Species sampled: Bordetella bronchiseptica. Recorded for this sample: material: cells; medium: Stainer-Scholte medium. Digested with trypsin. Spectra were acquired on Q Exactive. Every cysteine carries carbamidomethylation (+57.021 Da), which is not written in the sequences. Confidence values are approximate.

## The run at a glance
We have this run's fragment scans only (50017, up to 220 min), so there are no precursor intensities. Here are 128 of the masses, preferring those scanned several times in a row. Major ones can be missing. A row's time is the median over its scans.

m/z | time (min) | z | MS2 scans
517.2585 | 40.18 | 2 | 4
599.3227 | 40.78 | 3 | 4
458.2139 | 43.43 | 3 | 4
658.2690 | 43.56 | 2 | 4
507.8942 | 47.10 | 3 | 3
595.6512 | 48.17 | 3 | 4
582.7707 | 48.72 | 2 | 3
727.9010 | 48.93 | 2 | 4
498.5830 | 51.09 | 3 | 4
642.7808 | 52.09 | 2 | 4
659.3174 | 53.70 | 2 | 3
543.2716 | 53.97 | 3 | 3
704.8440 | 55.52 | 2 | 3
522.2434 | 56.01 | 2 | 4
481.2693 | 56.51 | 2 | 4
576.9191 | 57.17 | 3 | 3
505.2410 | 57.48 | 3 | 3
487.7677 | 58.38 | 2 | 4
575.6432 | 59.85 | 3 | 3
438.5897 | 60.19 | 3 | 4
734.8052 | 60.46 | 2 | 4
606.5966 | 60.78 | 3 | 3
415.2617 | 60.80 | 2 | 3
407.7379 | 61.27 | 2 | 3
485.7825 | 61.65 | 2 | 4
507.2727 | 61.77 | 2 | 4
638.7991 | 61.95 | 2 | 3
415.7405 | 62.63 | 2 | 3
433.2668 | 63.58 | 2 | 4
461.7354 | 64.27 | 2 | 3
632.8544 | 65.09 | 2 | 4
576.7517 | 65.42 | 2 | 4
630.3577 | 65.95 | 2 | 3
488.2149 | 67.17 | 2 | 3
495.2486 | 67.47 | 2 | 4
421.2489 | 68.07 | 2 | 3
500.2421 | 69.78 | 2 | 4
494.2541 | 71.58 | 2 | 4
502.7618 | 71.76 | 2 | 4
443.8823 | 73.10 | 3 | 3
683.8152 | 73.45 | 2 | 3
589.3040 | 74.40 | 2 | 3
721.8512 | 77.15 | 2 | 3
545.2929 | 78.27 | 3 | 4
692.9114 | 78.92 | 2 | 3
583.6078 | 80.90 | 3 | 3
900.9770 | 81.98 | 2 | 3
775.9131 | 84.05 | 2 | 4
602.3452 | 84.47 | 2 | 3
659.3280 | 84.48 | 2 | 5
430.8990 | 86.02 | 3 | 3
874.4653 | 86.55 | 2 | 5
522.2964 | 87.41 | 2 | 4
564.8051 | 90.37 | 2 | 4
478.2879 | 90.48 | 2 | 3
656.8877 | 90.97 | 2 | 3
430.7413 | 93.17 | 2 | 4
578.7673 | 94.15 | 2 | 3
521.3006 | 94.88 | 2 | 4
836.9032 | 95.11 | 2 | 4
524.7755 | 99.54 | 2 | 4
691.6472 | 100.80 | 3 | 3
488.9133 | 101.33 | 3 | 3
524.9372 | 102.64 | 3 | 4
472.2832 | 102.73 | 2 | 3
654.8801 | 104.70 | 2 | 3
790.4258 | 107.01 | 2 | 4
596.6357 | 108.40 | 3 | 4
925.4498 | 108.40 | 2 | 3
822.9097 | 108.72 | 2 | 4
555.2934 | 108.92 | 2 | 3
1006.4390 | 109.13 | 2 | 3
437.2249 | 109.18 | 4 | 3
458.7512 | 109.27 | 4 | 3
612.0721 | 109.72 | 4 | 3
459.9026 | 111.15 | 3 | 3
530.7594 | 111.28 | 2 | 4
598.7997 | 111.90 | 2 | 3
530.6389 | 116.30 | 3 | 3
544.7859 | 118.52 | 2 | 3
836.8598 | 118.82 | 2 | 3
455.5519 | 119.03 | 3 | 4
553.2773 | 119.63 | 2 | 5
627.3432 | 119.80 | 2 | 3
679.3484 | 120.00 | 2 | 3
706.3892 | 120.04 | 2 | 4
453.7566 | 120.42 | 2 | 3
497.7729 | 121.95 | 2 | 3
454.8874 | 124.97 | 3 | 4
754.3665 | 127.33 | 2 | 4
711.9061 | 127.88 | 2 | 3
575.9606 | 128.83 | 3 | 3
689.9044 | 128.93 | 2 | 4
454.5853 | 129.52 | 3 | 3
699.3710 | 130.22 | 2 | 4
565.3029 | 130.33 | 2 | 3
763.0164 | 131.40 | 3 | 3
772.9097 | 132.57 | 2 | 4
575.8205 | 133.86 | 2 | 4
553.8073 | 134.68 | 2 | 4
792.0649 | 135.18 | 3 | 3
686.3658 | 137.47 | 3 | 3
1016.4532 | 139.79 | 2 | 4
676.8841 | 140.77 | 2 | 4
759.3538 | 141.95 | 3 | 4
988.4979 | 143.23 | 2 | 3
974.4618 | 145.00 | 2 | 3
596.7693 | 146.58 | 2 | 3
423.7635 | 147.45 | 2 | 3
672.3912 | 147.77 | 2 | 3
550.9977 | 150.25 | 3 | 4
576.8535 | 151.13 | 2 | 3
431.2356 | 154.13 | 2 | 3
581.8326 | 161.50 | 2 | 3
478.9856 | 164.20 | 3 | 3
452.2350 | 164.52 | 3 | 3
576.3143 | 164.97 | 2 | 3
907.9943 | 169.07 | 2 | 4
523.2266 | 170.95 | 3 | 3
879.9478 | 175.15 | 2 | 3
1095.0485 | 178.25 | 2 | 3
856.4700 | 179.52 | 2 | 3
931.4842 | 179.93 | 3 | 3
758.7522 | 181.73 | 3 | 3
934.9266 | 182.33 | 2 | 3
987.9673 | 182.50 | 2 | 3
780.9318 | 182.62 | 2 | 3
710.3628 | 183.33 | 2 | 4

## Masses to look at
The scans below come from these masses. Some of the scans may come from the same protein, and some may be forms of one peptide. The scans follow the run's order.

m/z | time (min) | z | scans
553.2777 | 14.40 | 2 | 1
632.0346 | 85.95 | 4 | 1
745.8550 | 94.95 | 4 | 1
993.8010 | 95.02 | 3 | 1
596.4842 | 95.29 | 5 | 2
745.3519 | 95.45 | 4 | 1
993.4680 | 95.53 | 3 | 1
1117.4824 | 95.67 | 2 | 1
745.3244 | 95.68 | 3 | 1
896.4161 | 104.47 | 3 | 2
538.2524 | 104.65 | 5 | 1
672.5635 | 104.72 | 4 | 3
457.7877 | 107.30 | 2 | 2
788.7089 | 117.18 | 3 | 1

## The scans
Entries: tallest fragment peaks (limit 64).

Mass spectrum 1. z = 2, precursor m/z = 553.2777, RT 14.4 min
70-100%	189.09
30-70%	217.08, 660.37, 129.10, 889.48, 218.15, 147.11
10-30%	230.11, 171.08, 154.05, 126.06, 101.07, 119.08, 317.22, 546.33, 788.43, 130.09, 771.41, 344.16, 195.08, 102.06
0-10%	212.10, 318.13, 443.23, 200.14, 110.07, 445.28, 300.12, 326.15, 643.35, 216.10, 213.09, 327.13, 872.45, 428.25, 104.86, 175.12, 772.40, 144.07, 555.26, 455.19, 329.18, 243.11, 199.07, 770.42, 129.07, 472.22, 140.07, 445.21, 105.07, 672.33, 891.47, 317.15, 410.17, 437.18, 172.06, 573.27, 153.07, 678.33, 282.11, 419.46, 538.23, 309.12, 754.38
Labelled peaks: 147.11 is y1 +K, 218.15 is y2 +A, 317.22 is y3 +V, 445.28 is y4 +Q, 546.33 is y5 +T, 660.37 is y6 +N, 788.43 is y7 +Q, 889.48 is y8 +T, 217.08 is b2 +SE, 318.13 is b3 +T, 129.10 is y1-18, 130.09 is y1-17, 200.14 is y2-18, 428.25 is y4-17, 643.35 is y6-17, 770.42 is y7-18, 872.45 is y8-17, 199.07 is b2-18, 300.12 is b3-18, 189.09 is a2, 212.10 is int TQ-18, 216.10 is int NT, 230.11 is int TQ, 243.11 is int QN, 326.15 is int TQN-18, 329.18 is int TQV, 344.16 is int TQN, 443.23 is int NTQV, 445.21 is int TQNT, 472.22 is int QNTQ, 101.07 is Imm-Q, 102.06 is Imm-E
Interpretation: SETQNTQVAK
Conf.: confident, 99%
Could also be: n/a
Protein: Small ribosomal subunit protein uS17 (rpsQ, Q7WRB6)

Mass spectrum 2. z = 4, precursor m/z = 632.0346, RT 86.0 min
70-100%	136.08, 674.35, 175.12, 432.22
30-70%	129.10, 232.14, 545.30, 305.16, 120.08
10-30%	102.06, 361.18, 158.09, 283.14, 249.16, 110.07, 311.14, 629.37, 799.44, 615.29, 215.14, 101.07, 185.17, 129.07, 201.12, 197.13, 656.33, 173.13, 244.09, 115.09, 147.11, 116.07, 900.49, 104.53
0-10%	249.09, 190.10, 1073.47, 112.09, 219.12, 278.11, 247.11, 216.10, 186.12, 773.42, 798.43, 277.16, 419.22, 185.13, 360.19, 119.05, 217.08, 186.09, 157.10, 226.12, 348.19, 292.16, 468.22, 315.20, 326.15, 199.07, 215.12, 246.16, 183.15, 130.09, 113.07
Labelled peaks: 175.12 is y1 +R, 232.14 is y2 +G, 361.18 is y3 +E, 432.22 is y4 +A, 545.30 is y5 +I, 674.35 is y6 +E, 773.42 is y7 +V, 292.16 is b2 +YK, 615.29 is b5 +AHD, 1073.47 is b9, 158.09 is y1-17, 215.12 is y2-17, 656.33 is y6-18, 173.13 is int TV-28, 185.13 is int IA, 199.07 is int ES-18, 201.12 is int TV, 216.10 is int NE-28, 217.08 is int ES, 244.09 is int NE, 278.11 is int YN, 101.07 is Imm-Q, 102.06 is Imm-E, 110.07 is Imm-H, 112.09 is Imm-R-17, 136.08 is Imm-Y
Interpretation: YKAHDESNQYNEGDTVEIAEGR
Conf.: fairly confident, 90%
Could also be: n/a
Protein: Small ribosomal subunit protein uS17 (rpsQ, Q7WRB6)

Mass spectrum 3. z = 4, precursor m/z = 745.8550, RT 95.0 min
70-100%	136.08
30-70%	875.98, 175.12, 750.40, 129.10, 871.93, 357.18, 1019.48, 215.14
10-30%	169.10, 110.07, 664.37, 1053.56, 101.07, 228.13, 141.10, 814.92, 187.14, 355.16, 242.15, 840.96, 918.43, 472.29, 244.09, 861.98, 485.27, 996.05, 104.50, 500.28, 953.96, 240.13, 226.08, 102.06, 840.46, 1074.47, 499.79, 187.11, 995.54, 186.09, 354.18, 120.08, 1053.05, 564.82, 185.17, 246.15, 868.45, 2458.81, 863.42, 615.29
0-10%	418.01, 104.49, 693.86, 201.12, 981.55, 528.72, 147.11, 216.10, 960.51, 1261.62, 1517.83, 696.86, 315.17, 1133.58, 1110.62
Labelled peaks: 175.12 is y1 +R, 472.29 is y4 +PIS, 499.79 is y9(2+), 664.37 is y12(2+) +TVE, 750.40 is y14(2+) +GD, 814.92 is y15(2+) +E, 871.93 is y16(2+) +N, 615.29 is b5, 228.13 is y4-17(2+), 868.45 is y8-17, 981.55 is y9-17, 863.42 is y16-17(2+), 528.72 is b9-17(2+), 1074.47 is b19-17(2+), 101.07 is Imm-Q, 102.06 is Imm-E, 110.07 is Imm-H, 136.08 is Imm-Y
Interpretation: YKAHDESNQYNEGDTVEIAEGRPISR isolated at M+2
Conf.: fairly confident, 85%
Could also be: n/a
Protein: Small ribosomal subunit protein uS17 (rpsQ, Q7WRB6)

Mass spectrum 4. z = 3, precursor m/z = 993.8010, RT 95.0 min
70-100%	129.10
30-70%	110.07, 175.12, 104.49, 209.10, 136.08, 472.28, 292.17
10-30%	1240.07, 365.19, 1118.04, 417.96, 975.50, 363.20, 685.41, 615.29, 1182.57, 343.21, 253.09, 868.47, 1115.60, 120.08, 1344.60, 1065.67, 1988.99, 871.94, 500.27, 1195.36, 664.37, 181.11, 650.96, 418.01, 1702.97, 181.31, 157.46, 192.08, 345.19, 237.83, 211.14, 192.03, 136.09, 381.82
Labelled peaks: 175.12 is y1 +R, 685.41 is y6, 343.21 is y6(2+), 664.37 is y12(2+), 871.94 is y16(2+), 1118.04 is y20(2+), 1182.57 is y21(2+) +E, 1240.07 is y22(2+) +D, 292.17 is b2 +YK, 363.20 is b3 +A, 500.27 is b4 +H, 615.29 is b5 +D, 868.47 is y8-17, 345.19 is b3-18, 181.11 is int AH-28, 209.10 is int AH, 211.14 is int PI, 253.09 is int HD, 110.07 is Imm-H, 136.08 is Imm-Y
Interpretation: YKAHDESNQYNEGDTVEIAEGRPISR isolated at M+1
Conf.: fairly confident, 90%
Could also be: n/a
Protein: Small ribosomal subunit protein uS17 (rpsQ, Q7WRB6)

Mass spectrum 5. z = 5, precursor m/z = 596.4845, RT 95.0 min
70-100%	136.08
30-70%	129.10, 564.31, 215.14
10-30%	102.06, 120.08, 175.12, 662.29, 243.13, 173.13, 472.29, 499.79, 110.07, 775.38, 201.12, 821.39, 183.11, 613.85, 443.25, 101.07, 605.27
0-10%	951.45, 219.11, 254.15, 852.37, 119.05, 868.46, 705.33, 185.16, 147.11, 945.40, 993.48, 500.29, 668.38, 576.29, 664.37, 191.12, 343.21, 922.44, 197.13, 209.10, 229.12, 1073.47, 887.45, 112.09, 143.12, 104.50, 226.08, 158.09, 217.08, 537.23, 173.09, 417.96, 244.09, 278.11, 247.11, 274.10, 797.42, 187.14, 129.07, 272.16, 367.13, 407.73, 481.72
Labelled peaks: 175.12 is y1 +R, 472.29 is y4 +PIS, 343.21 is y6(2+) +GR, 407.73 is y7(2+) +E, 272.16 is y7(3+), 443.25 is y8(2+) +A, 499.79 is y9(2+) +I, 564.31 is y10(2+) +E, 613.85 is y11(2+) +V, 664.37 is y12(2+) +T, 945.40 is b8, 1073.47 is b9 +Q, 537.23 is b9(2+), 158.09 is y1-17, 668.38 is y6-17, 797.42 is y7-17, 868.46 is y8-17, 274.10 is int GDT, 101.07 is Imm-Q, 102.06 is Imm-E, 110.07 is Imm-H, 112.09 is Imm-R-17, 136.08 is Imm-Y
Interpretation: YKAHDESNQYNEGDTVEIAEGRPISR
Conf.: fairly confident, 90%
Could also be: n/a
Protein: Small ribosomal subunit protein uS17 (rpsQ, Q7WRB6)

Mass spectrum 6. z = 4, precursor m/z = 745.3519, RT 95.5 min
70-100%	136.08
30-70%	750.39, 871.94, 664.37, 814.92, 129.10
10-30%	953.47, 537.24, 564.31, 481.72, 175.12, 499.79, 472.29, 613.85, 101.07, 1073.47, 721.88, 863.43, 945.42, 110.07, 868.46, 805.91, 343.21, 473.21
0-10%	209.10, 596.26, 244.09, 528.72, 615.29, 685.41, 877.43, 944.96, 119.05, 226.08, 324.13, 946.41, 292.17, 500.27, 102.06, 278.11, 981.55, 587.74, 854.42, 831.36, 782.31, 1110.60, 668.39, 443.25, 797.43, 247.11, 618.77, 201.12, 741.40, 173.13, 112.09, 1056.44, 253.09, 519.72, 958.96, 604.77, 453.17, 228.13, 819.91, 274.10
The same neutral mass as scan 5, at another charge and at about the same time. Shared peaks include that scan's y1, y4, y6(2+), y8(2+), y9(2+), y10(2+), y11(2+) and y12(2+).
Labelled peaks: 175.12 is y1 +R, 472.29 is y4 +PIS, 685.41 is y6 +GR, 343.21 is y6(2+), 443.25 is y8(2+) +AE, 499.79 is y9(2+) +I, 564.31 is y10(2+) +E, 613.85 is y11(2+) +V, 664.37 is y12(2+) +T, 721.88 is y13(2+) +D, 750.39 is y14(2+) +G, 814.92 is y15(2+) +E, 871.94 is y16(2+) +N, 953.47 is y17(2+) +Y, 292.17 is b2 +YK, 615.29 is b5 +AHD, 831.36 is b7 +ES, 473.21 is b8(2+) +N, 1073.47 is b9 +Q, 537.24 is b9(2+), 618.77 is b10(2+) +Y, 228.13 is y4-17(2+), 668.39 is y6-17, 797.43 is y7-17, 868.46 is y8-17, 981.55 is y9-17, 1110.60 is y10-17, 741.40 is y14-18(2+), 805.91 is y15-18(2+), 863.43 is y16-17(2+), 944.96 is y17-17(2+), 1056.44 is b9-17, 528.72 is b9-17(2+), 173.13 is int TV-28, 201.12 is int TV, 209.10 is int AH, 226.08 is int NE-18, 244.09 is int NE, 253.09 is int HD, 274.10 is int GDT, 278.11 is int YN, 324.13 is int AHD, 453.17 is int AHDE, 101.07 is Imm-Q, 102.06 is Imm-E, 110.07 is Imm-H, 112.09 is Imm-R-17, 136.08 is Imm-Y
Interpretation: YKAHDESNQYNEGDTVEIAEGRPISR
Conf.: confident, 98%
Could also be: n/a
Protein: Small ribosomal subunit protein uS17 (rpsQ, Q7WRB6)

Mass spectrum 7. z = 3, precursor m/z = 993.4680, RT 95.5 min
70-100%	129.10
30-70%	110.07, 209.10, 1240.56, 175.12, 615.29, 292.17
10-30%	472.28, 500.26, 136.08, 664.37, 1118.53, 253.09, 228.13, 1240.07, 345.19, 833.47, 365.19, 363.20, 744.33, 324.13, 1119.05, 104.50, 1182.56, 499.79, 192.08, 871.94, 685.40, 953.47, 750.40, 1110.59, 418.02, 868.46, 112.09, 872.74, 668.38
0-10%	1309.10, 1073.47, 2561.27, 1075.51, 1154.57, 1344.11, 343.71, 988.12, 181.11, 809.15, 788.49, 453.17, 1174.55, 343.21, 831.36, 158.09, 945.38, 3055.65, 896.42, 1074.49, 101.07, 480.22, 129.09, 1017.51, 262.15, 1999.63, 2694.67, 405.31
The same neutral mass as scan 6, in a different charge state and at about the same time. The peaks in common include scan 6's y4, y6, y6(2+), y9(2+), y12(2+), y14(2+), y16(2+) and y17(2+).
Labelled peaks: 175.12 is y1 +R, 262.15 is y2 +S, 472.28 is y4 +PI, 685.40 is y6 +GR, 343.21 is y6(2+), 499.79 is y9(2+) +IAE, 664.37 is y12(2+) +TVE, 750.40 is y14(2+) +GD, 871.94 is y16(2+) +NE, 953.47 is y17(2+) +Y, 1017.51 is y18(2+) +Q, 1182.56 is y21(2+) +ESN, 1240.07 is y22(2+) +D, 872.74 is y23(3+) +H, 1344.11 is y24(2+) +A, 896.42 is y24(3+), 292.17 is b2 +YK, 363.20 is b3 +A, 500.26 is b4 +H, 615.29 is b5 +D, 744.33 is b6 +E, 831.36 is b7 +S, 1073.47 is b9 +NQ, 158.09 is y1-17, 228.13 is y4-17(2+), 668.38 is y6-17, 868.46 is y8-17, 1110.59 is y10-17, 345.19 is b3-18, 181.11 is int AH-28, 209.10 is int AH, 253.09 is int HD, 324.13 is int AHD, 453.17 is int AHDE, 101.07 is Imm-Q, 110.07 is Imm-H, 112.09 is Imm-R-17, 136.08 is Imm-Y, 1240.56 is y22(2+) M+1
Interpretation: YKAHDESNQYNEGDTVEIAEGRPISR
Conf.: confident, 99%
Could also be: n/a
Protein: Small ribosomal subunit protein uS17 (rpsQ, Q7WRB6)

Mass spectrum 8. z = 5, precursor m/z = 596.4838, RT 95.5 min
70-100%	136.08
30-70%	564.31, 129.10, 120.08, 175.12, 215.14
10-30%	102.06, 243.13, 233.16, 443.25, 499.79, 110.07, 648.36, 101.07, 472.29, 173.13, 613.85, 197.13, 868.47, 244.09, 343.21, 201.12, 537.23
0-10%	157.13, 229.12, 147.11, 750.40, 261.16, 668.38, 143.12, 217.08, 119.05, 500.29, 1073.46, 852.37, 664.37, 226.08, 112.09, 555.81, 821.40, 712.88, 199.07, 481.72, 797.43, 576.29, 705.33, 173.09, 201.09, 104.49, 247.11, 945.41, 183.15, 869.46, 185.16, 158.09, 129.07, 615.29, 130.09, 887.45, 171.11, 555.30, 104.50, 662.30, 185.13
Same neutral mass as scan 7, in a different charge state and at about the same time. The peaks in common include scan 7's b5, b9, y1, y4, y6(2+), y9(2+), y12(2+) and y14(2+).
Labelled peaks: 175.12 is y1 +R, 472.29 is y4 +PIS, 343.21 is y6(2+) +GR, 443.25 is y8(2+) +AE, 499.79 is y9(2+) +I, 564.31 is y10(2+) +E, 613.85 is y11(2+) +V, 664.37 is y12(2+) +T, 750.40 is y14(2+) +GD, 615.29 is b5, 945.41 is b8 +ESN, 1073.46 is b9 +Q, 537.23 is b9(2+), 158.09 is y1-17, 668.38 is y6-17, 797.43 is y7-17, 868.47 is y8-17, 555.30 is y10-18(2+), 555.81 is y10-17(2+), 712.88 is y13-18(2+), 157.13 is int IA-28, 173.09 is int AE-28, 173.13 is int TV-28, 185.13 is int IA, 199.07 is int ES-18, 201.09 is int AE, 201.12 is int TV, 215.14 is int EI-28, 217.08 is int ES, 226.08 is int NE-18, 229.12 is int VE, 243.13 is int EI, 244.09 is int NE, 101.07 is Imm-Q, 102.06 is Imm-E, 110.07 is Imm-H, 112.09 is Imm-R-17, 136.08 is Imm-Y
Interpretation: YKAHDESNQYNEGDTVEIAEGRPISR
Conf.: fairly confident, 90%
Could also be: n/a
Protein: Small ribosomal subunit protein uS17 (rpsQ, Q7WRB6)

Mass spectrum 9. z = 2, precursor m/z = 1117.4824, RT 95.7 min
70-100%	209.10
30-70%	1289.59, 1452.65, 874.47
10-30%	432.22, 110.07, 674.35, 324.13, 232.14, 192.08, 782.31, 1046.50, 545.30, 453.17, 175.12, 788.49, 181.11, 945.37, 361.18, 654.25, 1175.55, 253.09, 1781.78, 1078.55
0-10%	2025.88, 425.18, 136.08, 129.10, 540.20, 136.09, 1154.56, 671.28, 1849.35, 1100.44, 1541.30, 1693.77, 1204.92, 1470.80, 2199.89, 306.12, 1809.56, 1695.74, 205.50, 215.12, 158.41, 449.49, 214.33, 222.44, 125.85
Compared with scan 2, this peptide measures about 291.16 Da lighter. The peaks in common include scan 2's y1, y2, y3, y4, y5 and y6. Shifted by that mass: scan 2's b5 to 324.13 (b3 here), b9 to 782.31 (b7 here).
Labelled peaks: 175.12 is y1 +R, 232.14 is y2 +G, 361.18 is y3 +E, 432.22 is y4 +A, 545.30 is y5 +I, 674.35 is y6 +E, 874.47 is y8 +TV, 1046.50 is y10 +GD, 1175.55 is y11 +E, 1289.59 is y12 +N, 1452.65 is y13 +Y, 1781.78 is y16 +SNQ, 2025.88 is y18 +DE, 209.10 is b2 +AH, 324.13 is b3 +D, 453.17 is b4 +E, 540.20 is b5 +S, 654.25 is b6 +N, 782.31 is b7 +Q, 945.37 is b8 +Y, 215.12 is y2-17, 306.12 is b3-18, 181.11 is a2, 425.18 is a4, 253.09 is int HD, 110.07 is Imm-H, 136.08 is Imm-Y
Interpretation: AHDESNQYNEGDTVEIAEGR
Conf.: confident, 99%
Could also be: n/a
Protein: Small ribosomal subunit protein uS17 (rpsQ, Q7WRB6)

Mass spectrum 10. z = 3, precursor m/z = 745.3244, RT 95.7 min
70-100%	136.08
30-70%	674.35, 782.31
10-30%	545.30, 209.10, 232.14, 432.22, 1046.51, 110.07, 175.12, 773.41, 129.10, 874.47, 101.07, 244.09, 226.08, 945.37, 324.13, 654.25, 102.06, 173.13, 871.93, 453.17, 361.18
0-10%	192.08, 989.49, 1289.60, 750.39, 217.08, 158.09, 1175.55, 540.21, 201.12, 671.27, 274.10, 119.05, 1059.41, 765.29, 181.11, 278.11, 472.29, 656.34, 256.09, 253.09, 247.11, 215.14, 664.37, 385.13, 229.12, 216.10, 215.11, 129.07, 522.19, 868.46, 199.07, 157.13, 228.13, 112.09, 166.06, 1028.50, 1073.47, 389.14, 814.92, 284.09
The same neutral mass as scan 9, in a different charge state and at about the same time. Shared peaks include scan 9's y3, y4, y5, y6, y8, y10, y11 and y12.
Labelled peaks: 175.12 is y1 +R, 232.14 is y2 +G, 361.18 is y3 +E, 432.22 is y4 +A, 545.30 is y5 +I, 674.35 is y6 +E, 773.41 is y7 +V, 874.47 is y8 +T, 989.49 is y9 +D, 1046.51 is y10 +G, 1175.55 is y11 +E, 1289.60 is y12 +N, 209.10 is b2 +AH, 324.13 is b3 +D, 453.17 is b4 +E, 540.21 is b5 +S, 654.25 is b6 +N, 782.31 is b7 +Q, 945.37 is b8 +Y, 1059.41 is b9 +N, 158.09 is y1-17, 215.11 is y2-17, 656.34 is y6-18, 1028.50 is y10-18, 522.19 is b5-18, 181.11 is a2, 173.13 is int TV-28, 199.07 is int ES-18, 201.12 is int TV, 216.10 is int NE-28, 217.08 is int ES, 226.08 is int NE-18, 229.12 is int VE, 244.09 is int NE, 253.09 is int HD, 256.09 is int GDT-18, 274.10 is int GDT, 278.11 is int YN, 101.07 is Imm-Q, 102.06 is Imm-E, 110.07 is Imm-H, 112.09 is Imm-R-17, 136.08 is Imm-Y
Interpretation: AHDESNQYNEGDTVEIAEGR
Conf.: confident, 99%
Could also be: n/a
Protein: Small ribosomal subunit protein uS17 (rpsQ, Q7WRB6)

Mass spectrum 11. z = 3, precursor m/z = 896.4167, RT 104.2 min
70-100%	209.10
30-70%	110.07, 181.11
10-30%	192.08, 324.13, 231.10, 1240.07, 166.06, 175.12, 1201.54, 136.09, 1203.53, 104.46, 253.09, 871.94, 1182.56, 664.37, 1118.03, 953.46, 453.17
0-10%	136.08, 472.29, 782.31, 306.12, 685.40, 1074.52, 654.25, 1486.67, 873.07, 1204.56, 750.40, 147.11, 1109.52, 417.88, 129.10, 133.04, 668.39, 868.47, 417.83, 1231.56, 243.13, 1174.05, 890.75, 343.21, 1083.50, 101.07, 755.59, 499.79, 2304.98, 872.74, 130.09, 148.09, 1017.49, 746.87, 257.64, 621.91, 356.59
Relative to scan 6, this peptide measures about 291.15 Da lighter. The peaks in common include scan 6's y4, y6, y6(2+), y9(2+), y12(2+), y14(2+), y16(2+) and y17(2+). Moved by the same mass: that scan's b5 to 324.13 (b3 here), b9 to 782.31 (b7 here).
Labelled peaks: 175.12 is y1 +R, 472.29 is y4 +PIS, 685.40 is y6 +GR, 343.21 is y6(2+), 499.79 is y9(2+) +IAE, 664.37 is y12(2+) +TVE, 750.40 is y14(2+) +GD, 871.94 is y16(2+) +NE, 953.46 is y17(2+) +Y, 1017.49 is y18(2+) +Q, 1074.52 is y19(2+) +N, 1118.03 is y20(2+) +S, 1182.56 is y21(2+) +E, 1240.07 is y22(2+) +D, 872.74 is y23(3+) +H, 209.10 is b2 +AH, 324.13 is b3 +D, 453.17 is b4 +E, 654.25 is b6 +SN, 782.31 is b7 +Q, 668.39 is y6-17, 868.47 is y8-17, 1109.52 is y20-17(2+), 1174.05 is y21-17(2+), 1231.56 is y22-17(2+), 306.12 is b3-18, 181.11 is a2, 890.75 is precursor-17(3+), 243.13 is int EI, 253.09 is int HD, 101.07 is Imm-Q, 110.07 is Imm-H, 136.08 is Imm-Y
Interpretation: AHDESNQYNEGDTVEIAEGRPISR
Conf.: confident, 99%
Could also be: n/a
Protein: Small ribosomal subunit protein uS17 (rpsQ, Q7WRB6)

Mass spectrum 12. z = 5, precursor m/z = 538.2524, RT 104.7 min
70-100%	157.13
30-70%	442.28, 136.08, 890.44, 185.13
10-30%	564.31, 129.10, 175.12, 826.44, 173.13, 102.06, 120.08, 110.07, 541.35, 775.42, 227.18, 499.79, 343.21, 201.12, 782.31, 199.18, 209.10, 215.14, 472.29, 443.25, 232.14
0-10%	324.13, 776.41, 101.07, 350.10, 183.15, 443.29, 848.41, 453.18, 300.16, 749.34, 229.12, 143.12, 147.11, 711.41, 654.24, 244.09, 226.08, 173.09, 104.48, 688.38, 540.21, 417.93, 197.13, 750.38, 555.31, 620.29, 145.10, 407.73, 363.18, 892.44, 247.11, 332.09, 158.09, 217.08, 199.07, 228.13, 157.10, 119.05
The same neutral mass as scan 11, in a different charge state and at about the same time. Recurring here: scan 11's b4, b6, b7, y1, y4, y6(2+), y9(2+) and y14(2+).
Labelled peaks: 175.12 is y1 +R, 472.29 is y4 +PIS, 343.21 is y6(2+) +GR, 407.73 is y7(2+) +E, 443.25 is y8(2+) +A, 499.79 is y9(2+) +I, 564.31 is y10(2+) +E, 750.38 is y14(2+), 209.10 is b2 +AH, 324.13 is b3 +D, 453.18 is b4 +E, 540.21 is b5 +S, 654.24 is b6 +N, 782.31 is b7 +Q, 158.09 is y1-17, 228.13 is y4-17(2+), 555.31 is y10-18(2+), 101.07 is Imm-Q, 102.06 is Imm-E, 110.07 is Imm-H, 136.08 is Imm-Y
Interpretation: AHDESNQYNEGDTVEIAEGRPISR
Conf.: confident, 99%
Could also be: n/a
Protein: Small ribosomal subunit protein uS17 (rpsQ, Q7WRB6)
Probable co-eluting peptide: AIDSM[Oxidation]VPIGR, 2+, precursor 537.78. Ions: 185.13 is b2, 232.14 is y2, 300.16 is b3, 442.28 is y4, 541.35 is y5, 688.38 is y6, 890.44 is y8

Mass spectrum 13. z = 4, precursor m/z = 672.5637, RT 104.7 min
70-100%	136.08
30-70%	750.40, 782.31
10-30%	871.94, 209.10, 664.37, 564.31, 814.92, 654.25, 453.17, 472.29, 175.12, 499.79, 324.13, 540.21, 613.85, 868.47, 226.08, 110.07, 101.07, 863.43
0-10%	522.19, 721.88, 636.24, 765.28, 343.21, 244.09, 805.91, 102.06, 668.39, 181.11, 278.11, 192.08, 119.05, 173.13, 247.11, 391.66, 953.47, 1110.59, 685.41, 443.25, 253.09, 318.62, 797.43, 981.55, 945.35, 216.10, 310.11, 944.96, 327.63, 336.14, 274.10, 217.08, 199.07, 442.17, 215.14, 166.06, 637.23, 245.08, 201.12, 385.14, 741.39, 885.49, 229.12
Same neutral mass as scan 12, at another charge and at about the same time. The peaks in common include scan 12's b7, y1, y4, y6(2+), y8(2+), y9(2+), y10(2+) and y14(2+).
Labelled peaks: 175.12 is y1 +R, 472.29 is y4 +PIS, 685.41 is y6 +GR, 343.21 is y6(2+), 885.49 is y8 +AE, 443.25 is y8(2+), 499.79 is y9(2+) +I, 564.31 is y10(2+) +E, 613.85 is y11(2+) +V, 664.37 is y12(2+) +T, 721.88 is y13(2+) +D, 750.40 is y14(2+) +G, 814.92 is y15(2+) +E, 871.94 is y16(2+) +N, 953.47 is y17(2+) +Y, 209.10 is b2 +AH, 324.13 is b3 +D, 453.17 is b4 +E, 540.21 is b5 +S, 654.25 is b6 +N, 327.63 is b6(2+), 782.31 is b7 +Q, 391.66 is b7(2+), 668.39 is y6-17, 797.43 is y7-17, 868.47 is y8-17, 981.55 is y9-17, 1110.59 is y10-17, 741.39 is y14-18(2+), 805.91 is y15-18(2+), 863.43 is y16-17(2+), 944.96 is y17-17(2+), 522.19 is b5-18, 636.24 is b6-18, 637.23 is b6-17, 318.62 is b6-18(2+), 765.28 is b7-17, 181.11 is a2, 173.13 is int TV-28, 199.07 is int ES-18, 201.12 is int TV, 216.10 is int NE-28, 217.08 is int ES, 226.08 is int NE-18, 229.12 is int VE, 244.09 is int NE, 245.08 is int DE, 253.09 is int HD, 274.10 is int GDT, 278.11 is int YN, 101.07 is Imm-Q, 102.06 is Imm-E, 110.07 is Imm-H, 136.08 is Imm-Y
Interpretation: AHDESNQYNEGDTVEIAEGRPISR
Conf.: confident, 99%
Could also be: n/a
Protein: Small ribosomal subunit protein uS17 (rpsQ, Q7WRB6)

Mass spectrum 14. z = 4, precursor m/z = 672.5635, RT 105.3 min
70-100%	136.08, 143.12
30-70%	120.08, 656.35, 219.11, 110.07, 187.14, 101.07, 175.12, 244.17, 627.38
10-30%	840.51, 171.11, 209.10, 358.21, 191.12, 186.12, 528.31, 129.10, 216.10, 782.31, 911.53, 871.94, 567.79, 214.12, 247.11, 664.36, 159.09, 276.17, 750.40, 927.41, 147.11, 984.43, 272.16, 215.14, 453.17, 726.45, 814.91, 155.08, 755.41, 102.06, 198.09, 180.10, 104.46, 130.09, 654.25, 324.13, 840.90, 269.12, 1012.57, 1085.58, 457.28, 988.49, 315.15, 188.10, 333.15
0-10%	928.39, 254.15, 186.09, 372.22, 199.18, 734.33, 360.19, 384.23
Same neutral mass as scan 12, at another charge. Shared peaks include that scan's b2, b3, b4, b6, b7, y1 and y14(2+).
Labelled peaks: 175.12 is y1 +R, 272.16 is y7(3+), 664.36 is y12(2+), 750.40 is y14(2+) +GD, 814.91 is y15(2+) +E, 871.94 is y16(2+) +N, 209.10 is b2 +AH, 324.13 is b3 +D, 453.17 is b4 +E, 654.25 is b6 +SN, 782.31 is b7 +Q, 358.21 is y3-17, 928.39 is b17-18(2+), 101.07 is Imm-Q, 102.06 is Imm-E, 110.07 is Imm-H, 136.08 is Imm-Y
Interpretation: AHDESNQYNEGDTVEIAEGRPISR
Conf.: fairly confident, 90%
Could also be: n/a
Protein: Small ribosomal subunit protein uS17 (rpsQ, Q7WRB6)

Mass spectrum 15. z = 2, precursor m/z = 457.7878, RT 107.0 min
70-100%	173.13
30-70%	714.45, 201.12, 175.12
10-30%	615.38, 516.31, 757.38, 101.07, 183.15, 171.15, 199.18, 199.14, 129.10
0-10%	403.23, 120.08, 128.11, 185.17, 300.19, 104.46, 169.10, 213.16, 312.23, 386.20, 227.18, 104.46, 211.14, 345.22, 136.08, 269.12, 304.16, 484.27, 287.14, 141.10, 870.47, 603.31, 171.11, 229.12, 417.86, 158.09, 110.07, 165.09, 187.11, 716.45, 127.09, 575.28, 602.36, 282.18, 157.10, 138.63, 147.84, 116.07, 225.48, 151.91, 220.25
Labelled peaks: 175.12 is y1 +R, 304.16 is y2 +E, 403.23 is y3 +V, 516.31 is y4 +L, 615.38 is y5 +V, 714.45 is y6 +V, 201.12 is b2 +TV, 300.19 is b3 +V, 158.09 is y1-17, 287.14 is y2-17, 386.20 is y3-17, 282.18 is b3-18, 173.13 is a2, 171.15 is int VV-28, 185.17 is int VL-28, 199.14 is int VV, 213.16 is int VL, 229.12 is int VE, 312.23 is int VVL
Interpretation: TVVVLVER
Conf.: confident, 99%
Could also be: n/a
Protein: Small ribosomal subunit protein uS17 (rpsQ, Q7WRB6)

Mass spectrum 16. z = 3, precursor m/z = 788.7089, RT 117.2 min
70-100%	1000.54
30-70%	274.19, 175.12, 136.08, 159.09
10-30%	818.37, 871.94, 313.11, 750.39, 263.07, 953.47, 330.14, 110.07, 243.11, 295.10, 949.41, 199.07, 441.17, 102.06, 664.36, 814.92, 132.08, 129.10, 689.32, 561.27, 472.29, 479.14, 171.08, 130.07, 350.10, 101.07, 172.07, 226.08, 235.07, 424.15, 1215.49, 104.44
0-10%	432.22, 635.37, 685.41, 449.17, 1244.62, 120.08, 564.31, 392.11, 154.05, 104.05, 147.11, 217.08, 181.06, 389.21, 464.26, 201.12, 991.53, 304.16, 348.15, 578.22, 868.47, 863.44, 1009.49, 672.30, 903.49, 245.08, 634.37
Relative to scan 14, the neutral mass is about 323.12 Da lighter. Recurring here: that scan's y1, y14(2+), y15(2+) and y16(2+).
Labelled peaks: 175.12 is y1 +R, 472.29 is y4 +PIS, 685.41 is y6 +GR, 564.31 is y10(2+), 750.39 is y14(2+), 814.92 is y15(2+) +E, 871.94 is y16(2+) +N, 953.47 is y17(2+) +Y, 217.08 is b2 +ES, 868.47 is y8-17, 199.07 is b2-18, 313.11 is b3-18, 441.17 is b4-18, 102.06 is a1, 330.14 is int SNQ, 101.07 is Imm-Q, 136.08 is Imm-Y
Interpretation: ESNQYNEGDTVEIAEGRPISR
Conf.: confident, 99%
Could also be: n/a
Protein: Small ribosomal subunit protein uS17 (rpsQ, Q7WRB6)

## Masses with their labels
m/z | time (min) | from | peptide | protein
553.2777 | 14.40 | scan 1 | SETQNTQVAK | rpsQ
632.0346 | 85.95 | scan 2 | YKAHDESNQYNEGDTVEIAEGR | rpsQ
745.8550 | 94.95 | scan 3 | YKAHDESNQYNEGDTVEIAEGRPISR isolated at M+2 | rpsQ
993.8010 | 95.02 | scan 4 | YKAHDESNQYNEGDTVEIAEGRPISR isolated at M+1 | rpsQ
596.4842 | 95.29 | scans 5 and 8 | YKAHDESNQYNEGDTVEIAEGRPISR | rpsQ
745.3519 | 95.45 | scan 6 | YKAHDESNQYNEGDTVEIAEGRPISR | rpsQ
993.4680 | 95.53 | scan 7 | YKAHDESNQYNEGDTVEIAEGRPISR | rpsQ
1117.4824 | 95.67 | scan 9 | AHDESNQYNEGDTVEIAEGR | rpsQ
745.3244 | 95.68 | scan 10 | AHDESNQYNEGDTVEIAEGR | rpsQ
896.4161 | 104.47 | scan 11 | AHDESNQYNEGDTVEIAEGRPISR | rpsQ
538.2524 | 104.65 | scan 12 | AHDESNQYNEGDTVEIAEGRPISR | rpsQ
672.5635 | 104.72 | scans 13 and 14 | AHDESNQYNEGDTVEIAEGRPISR | rpsQ
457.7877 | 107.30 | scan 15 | TVVVLVER | rpsQ
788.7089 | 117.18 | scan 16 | ESNQYNEGDTVEIAEGRPISR | rpsQ

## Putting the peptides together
- Scans 1, 2, 3, 4, 5, 6, 7, 8, 9, 10, 11, 12, 13, 14, 15 and 16: 7 peptides of Small ribosomal subunit protein uS17 (rpsQ, Q7WRB6). These scans cover residues 2-11, 28-35 and 52-77 of its 93 residues.